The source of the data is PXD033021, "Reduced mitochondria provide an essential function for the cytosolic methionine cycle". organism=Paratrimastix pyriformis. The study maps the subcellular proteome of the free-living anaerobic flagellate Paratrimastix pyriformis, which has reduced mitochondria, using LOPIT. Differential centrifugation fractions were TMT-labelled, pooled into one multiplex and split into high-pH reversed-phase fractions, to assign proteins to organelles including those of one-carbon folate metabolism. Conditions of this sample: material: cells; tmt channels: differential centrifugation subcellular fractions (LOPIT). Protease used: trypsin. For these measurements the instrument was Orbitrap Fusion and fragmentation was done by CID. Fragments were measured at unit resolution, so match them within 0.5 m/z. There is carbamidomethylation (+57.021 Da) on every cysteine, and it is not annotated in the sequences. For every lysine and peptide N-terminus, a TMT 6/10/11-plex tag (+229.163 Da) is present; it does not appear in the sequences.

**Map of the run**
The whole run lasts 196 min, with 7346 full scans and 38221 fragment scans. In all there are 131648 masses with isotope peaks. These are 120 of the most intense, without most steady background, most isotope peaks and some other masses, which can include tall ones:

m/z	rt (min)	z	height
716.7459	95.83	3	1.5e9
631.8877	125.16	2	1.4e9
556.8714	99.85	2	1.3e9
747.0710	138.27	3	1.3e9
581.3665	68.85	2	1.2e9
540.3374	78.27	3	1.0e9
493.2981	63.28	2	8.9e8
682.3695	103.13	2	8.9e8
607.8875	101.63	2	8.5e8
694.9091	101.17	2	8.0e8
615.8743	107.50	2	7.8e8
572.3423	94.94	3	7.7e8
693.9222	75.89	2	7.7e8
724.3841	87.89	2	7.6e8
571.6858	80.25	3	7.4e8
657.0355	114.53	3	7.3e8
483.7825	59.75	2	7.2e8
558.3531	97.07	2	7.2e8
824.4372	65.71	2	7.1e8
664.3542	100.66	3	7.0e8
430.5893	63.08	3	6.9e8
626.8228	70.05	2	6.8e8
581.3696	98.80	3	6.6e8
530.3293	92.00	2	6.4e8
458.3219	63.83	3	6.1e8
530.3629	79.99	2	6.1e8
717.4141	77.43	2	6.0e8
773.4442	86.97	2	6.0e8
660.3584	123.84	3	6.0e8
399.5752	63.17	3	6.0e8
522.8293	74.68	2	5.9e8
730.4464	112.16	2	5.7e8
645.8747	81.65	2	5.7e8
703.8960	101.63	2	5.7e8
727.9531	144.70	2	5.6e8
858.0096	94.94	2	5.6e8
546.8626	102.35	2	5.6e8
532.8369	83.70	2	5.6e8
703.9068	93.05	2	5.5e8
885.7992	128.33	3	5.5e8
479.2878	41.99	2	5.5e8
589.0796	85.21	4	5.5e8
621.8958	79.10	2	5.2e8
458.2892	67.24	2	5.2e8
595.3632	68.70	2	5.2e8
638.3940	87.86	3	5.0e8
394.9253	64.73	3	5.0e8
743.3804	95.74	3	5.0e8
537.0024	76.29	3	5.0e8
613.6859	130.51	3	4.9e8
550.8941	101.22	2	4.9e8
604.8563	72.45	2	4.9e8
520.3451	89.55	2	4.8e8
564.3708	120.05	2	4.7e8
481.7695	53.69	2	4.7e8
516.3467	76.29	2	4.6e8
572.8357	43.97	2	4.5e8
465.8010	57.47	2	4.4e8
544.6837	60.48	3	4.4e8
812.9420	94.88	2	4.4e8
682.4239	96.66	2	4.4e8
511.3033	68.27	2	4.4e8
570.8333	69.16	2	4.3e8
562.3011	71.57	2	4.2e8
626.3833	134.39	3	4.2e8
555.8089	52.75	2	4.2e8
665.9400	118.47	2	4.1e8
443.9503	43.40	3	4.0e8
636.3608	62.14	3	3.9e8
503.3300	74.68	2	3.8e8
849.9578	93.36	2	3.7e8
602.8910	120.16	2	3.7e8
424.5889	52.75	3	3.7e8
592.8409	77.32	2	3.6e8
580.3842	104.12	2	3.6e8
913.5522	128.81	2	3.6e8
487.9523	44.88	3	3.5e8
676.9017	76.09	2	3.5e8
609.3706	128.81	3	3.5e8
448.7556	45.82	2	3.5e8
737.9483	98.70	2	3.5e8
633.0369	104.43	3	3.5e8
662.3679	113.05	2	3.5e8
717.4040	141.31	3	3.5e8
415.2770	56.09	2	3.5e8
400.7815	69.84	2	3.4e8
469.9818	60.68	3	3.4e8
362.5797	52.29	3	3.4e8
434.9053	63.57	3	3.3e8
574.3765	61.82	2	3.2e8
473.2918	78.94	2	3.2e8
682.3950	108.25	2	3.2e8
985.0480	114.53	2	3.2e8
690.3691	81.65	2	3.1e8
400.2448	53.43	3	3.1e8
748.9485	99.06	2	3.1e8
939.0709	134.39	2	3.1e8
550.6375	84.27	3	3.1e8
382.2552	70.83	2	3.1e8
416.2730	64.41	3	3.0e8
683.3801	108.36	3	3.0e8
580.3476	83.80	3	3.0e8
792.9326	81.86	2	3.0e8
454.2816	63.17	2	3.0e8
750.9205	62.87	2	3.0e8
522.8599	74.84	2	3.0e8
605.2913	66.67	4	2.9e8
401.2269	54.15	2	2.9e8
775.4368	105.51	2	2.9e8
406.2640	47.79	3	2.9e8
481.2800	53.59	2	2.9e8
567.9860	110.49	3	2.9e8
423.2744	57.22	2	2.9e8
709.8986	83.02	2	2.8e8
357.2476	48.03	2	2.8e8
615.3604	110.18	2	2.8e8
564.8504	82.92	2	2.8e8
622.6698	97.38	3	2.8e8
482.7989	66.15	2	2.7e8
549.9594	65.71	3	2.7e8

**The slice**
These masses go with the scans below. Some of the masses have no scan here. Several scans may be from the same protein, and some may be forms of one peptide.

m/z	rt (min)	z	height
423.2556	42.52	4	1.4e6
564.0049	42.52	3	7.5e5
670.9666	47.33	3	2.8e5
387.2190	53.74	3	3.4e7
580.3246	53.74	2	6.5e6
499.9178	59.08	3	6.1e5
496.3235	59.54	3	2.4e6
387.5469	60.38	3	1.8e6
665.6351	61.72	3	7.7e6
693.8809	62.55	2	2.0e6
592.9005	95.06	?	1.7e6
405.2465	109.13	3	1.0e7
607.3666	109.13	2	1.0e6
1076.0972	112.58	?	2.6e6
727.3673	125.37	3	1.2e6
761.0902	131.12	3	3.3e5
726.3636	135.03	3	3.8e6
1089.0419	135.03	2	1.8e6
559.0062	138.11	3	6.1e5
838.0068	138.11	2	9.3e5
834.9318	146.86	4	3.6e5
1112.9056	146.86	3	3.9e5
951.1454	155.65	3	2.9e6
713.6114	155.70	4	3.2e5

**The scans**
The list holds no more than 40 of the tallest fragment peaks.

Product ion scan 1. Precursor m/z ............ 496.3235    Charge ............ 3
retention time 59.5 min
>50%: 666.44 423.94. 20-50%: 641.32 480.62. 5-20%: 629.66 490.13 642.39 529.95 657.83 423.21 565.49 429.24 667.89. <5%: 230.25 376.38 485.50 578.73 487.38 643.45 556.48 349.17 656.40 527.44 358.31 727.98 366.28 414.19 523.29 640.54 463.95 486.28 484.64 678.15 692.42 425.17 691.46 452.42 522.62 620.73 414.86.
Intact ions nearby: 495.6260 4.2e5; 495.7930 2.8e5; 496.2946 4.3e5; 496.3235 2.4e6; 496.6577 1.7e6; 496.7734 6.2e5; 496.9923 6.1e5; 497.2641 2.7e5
What each peak is:
y3++: 423.94
b5+: 641.32
b5+ isotope: 642.39
y5++: 529.95
y6++: 565.49
b3+: 429.24
y1+: 376.38
Peptide candidates: {"GAAPDLKK": 0.95}
Source protein: Small nuclear ribonucleoprotein G (PAPYR_4105, A0ABQ8UKH3)

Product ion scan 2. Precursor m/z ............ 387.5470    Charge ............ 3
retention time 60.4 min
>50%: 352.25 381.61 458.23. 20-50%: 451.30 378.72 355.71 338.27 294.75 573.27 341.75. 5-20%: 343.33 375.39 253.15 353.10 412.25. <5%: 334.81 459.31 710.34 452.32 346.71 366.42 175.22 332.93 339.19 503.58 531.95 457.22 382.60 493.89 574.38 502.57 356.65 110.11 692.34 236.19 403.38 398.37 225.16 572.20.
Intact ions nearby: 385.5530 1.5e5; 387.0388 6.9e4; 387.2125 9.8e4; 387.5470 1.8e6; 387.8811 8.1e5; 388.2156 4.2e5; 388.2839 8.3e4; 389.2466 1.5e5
What each peak is:
y5++: 352.25
precursor-H2O+++: 381.61
b2+: 458.23
y3+: 451.30
b4++: 355.71
y2+: 338.27
y4++: 294.75
b3+: 573.27
b1+: 343.33
b5++: 412.25
b2+ isotope: 459.31
b4+: 710.34
y3+ isotope: 452.32
b4-H2O++: 346.71
y1+: 175.22
b6++: 493.89
b3+ isotope: 574.38
Peptide candidates: {"LDN[+0.9840]HLYR": 0.98}
Source protein: Ribosomal protein L19 (PAPYR_10548, A0ABQ8U7J0)

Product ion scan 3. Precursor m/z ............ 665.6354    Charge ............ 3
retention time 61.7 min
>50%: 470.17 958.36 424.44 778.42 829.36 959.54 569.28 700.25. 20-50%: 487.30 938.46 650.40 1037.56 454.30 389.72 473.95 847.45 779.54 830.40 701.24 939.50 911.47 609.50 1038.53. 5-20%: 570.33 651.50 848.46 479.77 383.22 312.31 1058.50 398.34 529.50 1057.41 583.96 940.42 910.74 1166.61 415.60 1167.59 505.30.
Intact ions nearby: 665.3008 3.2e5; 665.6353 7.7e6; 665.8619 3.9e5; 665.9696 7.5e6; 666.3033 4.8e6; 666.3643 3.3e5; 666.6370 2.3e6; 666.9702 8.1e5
What each peak is:
y8+: 958.36
b4+: 778.42
y7+: 829.36
y8+ isotope: 959.54
y5+: 569.28
y6+: 700.25
b2+: 487.30
b5+: 938.46
b3+: 650.40
b6+: 1037.56
y4+: 454.30
b4+ isotope: 779.54
y7+ isotope: 830.40
y6+ isotope: 701.24
b5+ isotope: 939.50
y10++: 609.50
b6+ isotope: 1038.53
y5+ isotope: 570.33
b3+ isotope: 651.50
y8++: 479.77
y3+: 383.22
y2+: 312.31
y9++: 529.50
y9+: 1057.41
b7++: 583.96
b13++: 910.74
b7+: 1166.61
y7++: 415.60
Peptide candidates: {"EQYQCVEEMDAAHR": 0.99}
Source protein: Syntaxin of plants SYP7 (PAPYR_77, A0ABQ8UWP0)

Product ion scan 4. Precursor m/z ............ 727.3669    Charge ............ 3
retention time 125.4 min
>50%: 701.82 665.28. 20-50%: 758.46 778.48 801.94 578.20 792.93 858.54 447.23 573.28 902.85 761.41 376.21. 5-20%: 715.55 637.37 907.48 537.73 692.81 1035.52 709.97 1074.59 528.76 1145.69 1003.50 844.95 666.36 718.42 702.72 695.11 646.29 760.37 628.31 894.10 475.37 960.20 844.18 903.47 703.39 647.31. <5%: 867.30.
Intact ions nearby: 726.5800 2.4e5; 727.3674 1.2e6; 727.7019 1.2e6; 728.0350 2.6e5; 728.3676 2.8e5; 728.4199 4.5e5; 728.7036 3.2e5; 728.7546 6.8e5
What each peak is:
b10++: 701.82
y6+: 665.28
b11++: 758.46
y7+: 778.48
b12++: 801.94
y5+: 578.20
b12-H2O++: 792.93
b5+: 858.54
y4+: 447.23
b8++: 573.28
b14++: 902.85
b4+ or y7-NH3+: 761.41
y3+: 376.21
b9++: 637.37
y8+: 907.48
b10-H2O++: 692.81
y9+: 1035.52
b7+: 1074.59
b8+: 1145.69
b16++: 1003.50
y6+ isotope: 666.36
y7-H2O+: 760.37
b14-H2O++: 894.10
b15++: 960.20
Peptide candidates: {"IW[+3.9949]LDPSEAQEISMANSR": 0.85}
Source protein: Ribosomal protein L19 (PAPYR_10548, A0ABQ8U7J0)

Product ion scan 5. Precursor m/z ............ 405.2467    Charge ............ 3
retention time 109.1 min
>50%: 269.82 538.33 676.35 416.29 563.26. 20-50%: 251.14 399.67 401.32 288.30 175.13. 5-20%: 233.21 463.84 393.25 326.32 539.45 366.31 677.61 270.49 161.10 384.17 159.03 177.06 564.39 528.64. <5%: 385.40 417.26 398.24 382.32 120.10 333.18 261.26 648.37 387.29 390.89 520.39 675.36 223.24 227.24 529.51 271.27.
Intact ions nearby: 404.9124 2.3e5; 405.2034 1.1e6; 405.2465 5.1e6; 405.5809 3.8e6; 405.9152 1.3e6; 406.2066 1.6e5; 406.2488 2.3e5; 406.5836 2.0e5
What each peak is:
y4++: 269.82
y4+: 538.33
b4+: 676.35
b2+: 416.29
b3+: 563.26
y3+: 401.32
y2+: 288.30
y1+: 175.13
b6++: 463.84
y5++: 326.32
y4+ isotope: 539.45
b3+ isotope: 564.39
b2+ isotope: 417.26
immonium F: 120.10
Peptide candidates: {"ADFLHLLR": 0.99}
Source protein: Syntaxin of plants SYP7 (PAPYR_77, A0ABQ8UWP0)

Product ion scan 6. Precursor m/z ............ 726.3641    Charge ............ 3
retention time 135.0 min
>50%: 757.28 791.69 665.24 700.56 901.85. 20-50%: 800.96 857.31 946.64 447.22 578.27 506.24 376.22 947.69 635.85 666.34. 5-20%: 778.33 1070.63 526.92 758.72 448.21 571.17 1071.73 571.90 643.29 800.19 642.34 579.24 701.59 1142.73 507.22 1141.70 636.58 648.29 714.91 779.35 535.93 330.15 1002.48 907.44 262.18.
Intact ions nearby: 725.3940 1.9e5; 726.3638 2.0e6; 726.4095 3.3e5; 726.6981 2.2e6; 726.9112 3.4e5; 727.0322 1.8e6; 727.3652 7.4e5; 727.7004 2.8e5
Against scan 4, the neutral mass is about 3.01 Da lighter. Recurring here: that scan's y3+, y4+, y5+, y6+, y7+ and y8+. Moved by the same mass, divided by the ion's charge: scan 4's b9++ to 635.85, b10++ to 700.56, b16++ to 1002.48.
What each peak is:
b11++ or b4+: 757.28
b12-H2O++: 791.69
y6+: 665.24
b10++: 700.56
b14++: 901.85
y4+: 447.22
y5+: 578.27
y3+: 376.22
b9++: 635.85
y6+ isotope: 666.34
y7+: 778.33
b7+: 1070.63
y4+ isotope: 448.21
b8++: 571.17
b3+: 642.34
y5+ isotope: 579.24
b8+: 1141.70
y6-NH3+: 648.29
y7+ isotope: 779.35
b7++: 535.93
b16++: 1002.48
y8+: 907.44
y2+: 262.18
Peptide candidates: {"IWLDPSEAQ[+0.9840]EISMANSR": 0.90}
Source protein: Ribosomal protein L19 (PAPYR_10548, A0ABQ8U7J0)

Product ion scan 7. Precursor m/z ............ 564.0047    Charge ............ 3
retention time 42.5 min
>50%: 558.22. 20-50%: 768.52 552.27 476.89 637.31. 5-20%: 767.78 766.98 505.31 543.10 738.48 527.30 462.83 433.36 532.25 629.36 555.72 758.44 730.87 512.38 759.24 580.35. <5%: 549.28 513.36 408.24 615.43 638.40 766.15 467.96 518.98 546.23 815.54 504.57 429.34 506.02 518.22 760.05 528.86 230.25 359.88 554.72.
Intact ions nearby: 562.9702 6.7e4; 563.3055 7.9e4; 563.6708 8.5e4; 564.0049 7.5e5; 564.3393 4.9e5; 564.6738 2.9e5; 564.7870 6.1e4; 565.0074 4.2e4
What each peak is:
precursor-H2O+++: 558.22
y9++: 552.27
b5++: 476.89
y4+: 637.31
y5+: 738.48
b6++: 527.30
y2+: 433.36
b8++: 629.36
y3+: 580.35
y4+ isotope: 638.40
b4+: 815.54
Peptide candidates: {"KGGNHTGFGK": 0.99}
Source protein: Ribosomal protein L19 (PAPYR_10548, A0ABQ8U7J0)

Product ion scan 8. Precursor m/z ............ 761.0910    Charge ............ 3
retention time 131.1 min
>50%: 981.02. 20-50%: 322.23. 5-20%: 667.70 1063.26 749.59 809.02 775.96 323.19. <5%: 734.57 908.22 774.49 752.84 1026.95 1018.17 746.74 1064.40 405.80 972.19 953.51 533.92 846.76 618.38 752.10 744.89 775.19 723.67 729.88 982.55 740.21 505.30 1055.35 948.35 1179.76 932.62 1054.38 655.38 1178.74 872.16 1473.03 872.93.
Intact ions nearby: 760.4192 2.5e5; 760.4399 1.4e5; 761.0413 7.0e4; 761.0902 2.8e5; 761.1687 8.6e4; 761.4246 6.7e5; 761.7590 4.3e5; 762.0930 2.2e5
What each peak is:
b16++: 981.02
y2+: 322.23
b10++: 667.70
y6+: 734.57
b12++: 774.49
b5++: 405.80
y8+: 948.35
b17++: 1054.38
Peptide candidates: {"FYGGRPILAELTPVTDFR": 0.90}
Source protein: Splicing factor U2af 38 kDa subunit (PAPYR_5106, A0ABQ8UJR6)

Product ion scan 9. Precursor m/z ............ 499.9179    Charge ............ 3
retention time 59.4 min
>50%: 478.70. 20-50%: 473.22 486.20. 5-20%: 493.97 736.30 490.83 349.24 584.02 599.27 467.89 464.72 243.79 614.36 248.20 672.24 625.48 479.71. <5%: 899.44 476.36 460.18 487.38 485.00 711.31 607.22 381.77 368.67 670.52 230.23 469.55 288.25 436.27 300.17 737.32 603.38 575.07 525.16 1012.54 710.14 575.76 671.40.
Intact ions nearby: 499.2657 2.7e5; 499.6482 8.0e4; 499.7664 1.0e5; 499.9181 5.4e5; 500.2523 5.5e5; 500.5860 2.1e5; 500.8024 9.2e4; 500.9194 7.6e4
What each peak is:
y4+: 486.20
precursor-H2O+++: 493.97
b4+: 736.30
y3+: 349.24
y5+: 599.27
y4++: 243.79
b5+: 899.44
b2+: 476.36
y4+ isotope: 487.38
b3+: 607.22
y6++: 381.77
y5++: 300.17
b4+ isotope: 737.32
b6+: 1012.54
Peptide candidates: {"VM[+15.9949]MEYIHSSR": 0.55, "VMM[+15.9949]EYIHSSR": 0.45}
Same sequence; the site is what is uncertain.
Source protein: Ribosomal protein L19 (PAPYR_10548, A0ABQ8U7J0)

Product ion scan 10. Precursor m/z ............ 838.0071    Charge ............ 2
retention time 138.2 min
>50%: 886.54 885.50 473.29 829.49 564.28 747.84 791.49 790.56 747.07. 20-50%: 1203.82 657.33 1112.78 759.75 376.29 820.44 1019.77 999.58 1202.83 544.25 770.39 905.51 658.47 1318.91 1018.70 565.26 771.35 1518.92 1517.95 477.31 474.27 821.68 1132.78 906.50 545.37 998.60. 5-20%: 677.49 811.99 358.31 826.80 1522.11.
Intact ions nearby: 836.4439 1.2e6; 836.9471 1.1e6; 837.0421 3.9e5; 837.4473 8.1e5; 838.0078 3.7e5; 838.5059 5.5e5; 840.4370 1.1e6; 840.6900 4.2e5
What each peak is:
b6+: 885.50
b2+: 473.29
y3+: 564.28
y5+: 790.56
b4+: 657.33
y1+: 376.29
y9+: 1202.83
b3+: 544.25
b5+: 770.39
y6+: 905.51
y7+: 1018.70
y3+ isotope: 565.26
y2+: 477.31
b2+ isotope: 474.27
y6+ isotope: 906.50
b7+: 998.60
y4+: 677.49
b1+: 358.31
Peptide candidates: {"QDALLDLISTK": 0.99}
Source protein: Syntaxin of plants SYP7 (PAPYR_77, A0ABQ8UWP0)

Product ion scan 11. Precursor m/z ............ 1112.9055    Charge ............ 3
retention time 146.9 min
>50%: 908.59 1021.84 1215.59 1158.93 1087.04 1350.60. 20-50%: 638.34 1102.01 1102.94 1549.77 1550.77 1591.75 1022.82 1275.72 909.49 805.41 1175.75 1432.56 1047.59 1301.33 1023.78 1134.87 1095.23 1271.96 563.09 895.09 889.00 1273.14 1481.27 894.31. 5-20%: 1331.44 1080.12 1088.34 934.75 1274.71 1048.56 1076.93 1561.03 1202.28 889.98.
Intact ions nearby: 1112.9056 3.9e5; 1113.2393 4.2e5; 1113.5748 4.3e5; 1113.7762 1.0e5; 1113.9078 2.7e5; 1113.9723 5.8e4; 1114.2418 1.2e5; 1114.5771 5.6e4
What each peak is:
y6+: 908.59
y7+: 1021.84
b17++: 1158.93
b21++: 1350.60
y3+: 638.34
b16++: 1102.01
b11+: 1549.77
b11+ isotope: 1550.77
y7+ isotope: 1022.82
y6+ isotope: 909.49
b5+: 805.41
b8+: 1175.75
b7+: 1047.59
y8+: 1134.87
y9+: 1271.96
b13++: 889.00
y9+ isotope: 1273.14
y13++: 894.31
y20++: 1331.44
b6+: 934.75
b9+: 1274.71
b7+ isotope: 1048.56
y11+: 1561.03
y18++: 1202.28
Peptide candidates: {"FGEIEELQVCDNLCEHLLGNVYVK": 0.99}
Source protein: Splicing factor U2af 38 kDa subunit (PAPYR_5106, A0ABQ8UJR6)

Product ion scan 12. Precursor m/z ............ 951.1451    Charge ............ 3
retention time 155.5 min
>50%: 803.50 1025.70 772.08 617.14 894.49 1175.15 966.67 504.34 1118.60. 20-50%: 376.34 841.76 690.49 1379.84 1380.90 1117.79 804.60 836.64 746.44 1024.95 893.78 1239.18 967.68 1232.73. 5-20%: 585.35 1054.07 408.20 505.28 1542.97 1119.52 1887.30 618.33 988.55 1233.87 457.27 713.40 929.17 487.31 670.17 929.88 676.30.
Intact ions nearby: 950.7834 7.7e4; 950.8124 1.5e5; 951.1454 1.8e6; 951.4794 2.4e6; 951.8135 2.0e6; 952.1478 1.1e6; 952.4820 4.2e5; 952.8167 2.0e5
What each peak is:
y5+: 803.50
b10++: 772.08
y3+ or b8++: 617.14
y6+: 966.67
y2+: 504.34
y1+: 376.34
b5+: 841.76
b9++: 690.49
b9+: 1379.84
b9+ isotope: 1380.90
b7+: 1117.79
y5+ isotope: 804.60
b11++: 836.64
y4+: 746.44
b14++: 1024.95
b12++: 893.78
y6+ isotope: 967.68
b8+: 1232.73
b3+: 585.35
y2+ isotope: 505.28
b10+: 1542.97
b6+: 988.55
b8+ isotope: 1233.87
b2+: 457.27
b4+: 713.40
y2-NH3+: 487.31
Peptide candidates: {"QVQQQFEDFYEDVYGELQK": 0.99}
Source protein: Splicing factor U2af 38 kDa subunit (PAPYR_5106, A0ABQ8UJR6)

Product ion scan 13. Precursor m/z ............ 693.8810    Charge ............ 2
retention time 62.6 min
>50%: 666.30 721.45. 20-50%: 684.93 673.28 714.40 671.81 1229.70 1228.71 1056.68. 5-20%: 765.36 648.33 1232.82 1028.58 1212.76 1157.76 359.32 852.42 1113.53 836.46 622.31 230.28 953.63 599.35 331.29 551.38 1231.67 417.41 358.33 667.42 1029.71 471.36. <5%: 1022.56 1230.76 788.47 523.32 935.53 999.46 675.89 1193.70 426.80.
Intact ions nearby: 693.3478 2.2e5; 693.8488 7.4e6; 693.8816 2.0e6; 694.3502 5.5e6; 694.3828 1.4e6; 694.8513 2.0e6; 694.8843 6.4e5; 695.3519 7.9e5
What each peak is:
precursor-H2O++: 684.93
y6+: 673.28
b4+: 714.40
b7+: 1028.58
b9+: 1212.76
y3+: 359.32
b3+: 599.35
b1+: 358.33
b2+: 471.36
y7+: 788.47
Peptide candidates: {"QIQDQADALR": 0.99}
Source protein: Ribosomal protein L19 (PAPYR_10548, A0ABQ8U7J0)

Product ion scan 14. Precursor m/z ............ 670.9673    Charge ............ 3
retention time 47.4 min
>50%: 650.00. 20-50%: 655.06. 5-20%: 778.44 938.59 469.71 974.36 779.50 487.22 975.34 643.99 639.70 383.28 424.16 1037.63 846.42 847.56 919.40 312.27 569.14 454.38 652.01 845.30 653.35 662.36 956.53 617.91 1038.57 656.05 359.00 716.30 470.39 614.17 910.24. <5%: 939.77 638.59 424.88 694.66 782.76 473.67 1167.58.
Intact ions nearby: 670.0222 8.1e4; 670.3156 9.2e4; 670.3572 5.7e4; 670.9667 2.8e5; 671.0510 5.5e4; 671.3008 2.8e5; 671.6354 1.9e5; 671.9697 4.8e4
Relative to scan 3, this peptide measures about 16.00 Da heavier. Recurring here: that scan's b3+, b4+, b5+, b6+, y2+, y3+, y4+ and y5+. Shifted by that mass: that scan's y6+ to 716.30, y7+ to 845.30, y8+ to 974.36.
What each peak is:
b3+: 650.00
b4+: 778.44
b5+: 938.59
b5++: 469.71
y8+: 974.36
b2+: 487.22
y8+ isotope: 975.34
y3+: 383.28
b6+: 1037.63
y2+: 312.27
y5+: 569.14
y4+: 454.38
y7+: 845.30
y8-H2O+: 956.53
b6+ isotope: 1038.57
y6+: 716.30
b5+ isotope: 939.77
Peptide candidates: {"EQYQCVEEM[+15.9949]DAAHR": 0.99}
Source protein: Syntaxin of plants SYP7 (PAPYR_77, A0ABQ8UWP0)

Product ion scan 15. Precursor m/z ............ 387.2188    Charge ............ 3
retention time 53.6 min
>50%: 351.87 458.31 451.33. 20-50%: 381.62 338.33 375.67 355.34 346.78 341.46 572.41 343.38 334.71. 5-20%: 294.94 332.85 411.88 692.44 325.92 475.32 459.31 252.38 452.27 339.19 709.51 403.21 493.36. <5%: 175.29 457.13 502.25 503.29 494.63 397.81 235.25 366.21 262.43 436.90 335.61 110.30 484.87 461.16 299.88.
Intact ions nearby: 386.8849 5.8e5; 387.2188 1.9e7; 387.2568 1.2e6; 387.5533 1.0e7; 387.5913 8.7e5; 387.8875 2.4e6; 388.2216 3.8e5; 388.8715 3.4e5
Against scan 2, the neutral mass is about 0.98 Da lighter. Recurring here: scan 2's b2+, b4++, b5++, y1+, y2+, y3+, y4++ and y5++.
What each peak is:
y5++: 351.87
b2+: 458.31
y3+: 451.33
precursor-H2O+++: 381.62
y2+: 338.33
b4++: 355.34
b3+: 572.41
b1+: 343.38
y4++: 294.94
b5++: 411.88
b4-NH3+: 692.44
b2+ isotope: 459.31
y3+ isotope: 452.27
b4+: 709.51
b6++: 493.36
y1+: 175.29
Peptide candidates: {"LDNHLYR": 0.99}
Source protein: Ribosomal protein L19 (PAPYR_10548, A0ABQ8U7J0)

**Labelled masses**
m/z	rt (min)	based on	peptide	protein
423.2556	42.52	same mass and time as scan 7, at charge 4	KGGNHTGFGK	Ribosomal protein L19 (A0ABQ8U7J0)
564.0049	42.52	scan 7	KGGNHTGFGK	Ribosomal protein L19 (A0ABQ8U7J0)
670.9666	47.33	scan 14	EQYQCVEEM[+15.9949]DAAHR	Syntaxin of plants SYP7 (A0ABQ8UWP0)
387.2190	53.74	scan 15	LDNHLYR	Ribosomal protein L19 (A0ABQ8U7J0)
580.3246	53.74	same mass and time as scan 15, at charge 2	LDNHLYR	Ribosomal protein L19 (A0ABQ8U7J0)
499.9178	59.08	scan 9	VM[+15.9949]MEYIHSSR (site uncertain)	Ribosomal protein L19 (A0ABQ8U7J0)
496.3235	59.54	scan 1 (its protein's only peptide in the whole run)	GAAPDLKK	Small nuclear ribonucleoprotein G (A0ABQ8UKH3) (rests on one peptide)
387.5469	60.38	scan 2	LDN[+0.9840]HLYR	Ribosomal protein L19 (A0ABQ8U7J0)
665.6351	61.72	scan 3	EQYQCVEEMDAAHR	Syntaxin of plants SYP7 (A0ABQ8UWP0)
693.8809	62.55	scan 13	QIQDQADALR	Ribosomal protein L19 (A0ABQ8U7J0)
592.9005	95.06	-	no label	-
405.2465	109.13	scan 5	ADFLHLLR	Syntaxin of plants SYP7 (A0ABQ8UWP0)
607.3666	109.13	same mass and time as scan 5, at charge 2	ADFLHLLR	Syntaxin of plants SYP7 (A0ABQ8UWP0)
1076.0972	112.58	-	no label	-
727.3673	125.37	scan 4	IW[+3.9949]LDPSEAQEISMANSR	Ribosomal protein L19 (A0ABQ8U7J0)
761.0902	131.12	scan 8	FYGGRPILAELTPVTDFR	Splicing factor U2af 38 kDa subunit (A0ABQ8UJR6)
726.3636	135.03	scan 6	IWLDPSEAQ[+0.9840]EISMANSR	Ribosomal protein L19 (A0ABQ8U7J0)
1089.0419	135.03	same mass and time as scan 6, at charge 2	IWLDPSEAQ[+0.9840]EISMANSR	Ribosomal protein L19 (A0ABQ8U7J0)
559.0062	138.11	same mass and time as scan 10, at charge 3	QDALLDLISTK	Syntaxin of plants SYP7 (A0ABQ8UWP0)
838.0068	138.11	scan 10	QDALLDLISTK	Syntaxin of plants SYP7 (A0ABQ8UWP0)
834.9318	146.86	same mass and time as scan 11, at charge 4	FGEIEELQVCDNLCEHLLGNVYVK	Splicing factor U2af 38 kDa subunit (A0ABQ8UJR6)
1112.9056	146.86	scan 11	FGEIEELQVCDNLCEHLLGNVYVK	Splicing factor U2af 38 kDa subunit (A0ABQ8UJR6)
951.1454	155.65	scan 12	QVQQQFEDFYEDVYGELQK	Splicing factor U2af 38 kDa subunit (A0ABQ8UJR6)
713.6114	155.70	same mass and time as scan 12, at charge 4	QVQQQFEDFYEDVYGELQK	Splicing factor U2af 38 kDa subunit (A0ABQ8UJR6)

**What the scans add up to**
- Scans 2, 4, 6, 7, 9, 13 and 15: 5 peptides of Ribosomal protein L19 (PAPYR_10548, A0ABQ8U7J0). These scans cover residues 2237-2253, 2286-2295, 2330-2336, 2352-2361 and 2369-2378 of its 2408 residues.
- Scans 3, 5, 10 and 14: 3 peptides of Syntaxin of plants SYP7 (PAPYR_77, A0ABQ8UWP0). These scans cover residues 115-136 and 272-282 of its 333 residues.
- Scans 8, 11 and 12: 3 peptides of Splicing factor U2af 38 kDa subunit (PAPYR_5106, A0ABQ8UJR6). These scans cover residues 73-115 and 133-150 of its 312 residues.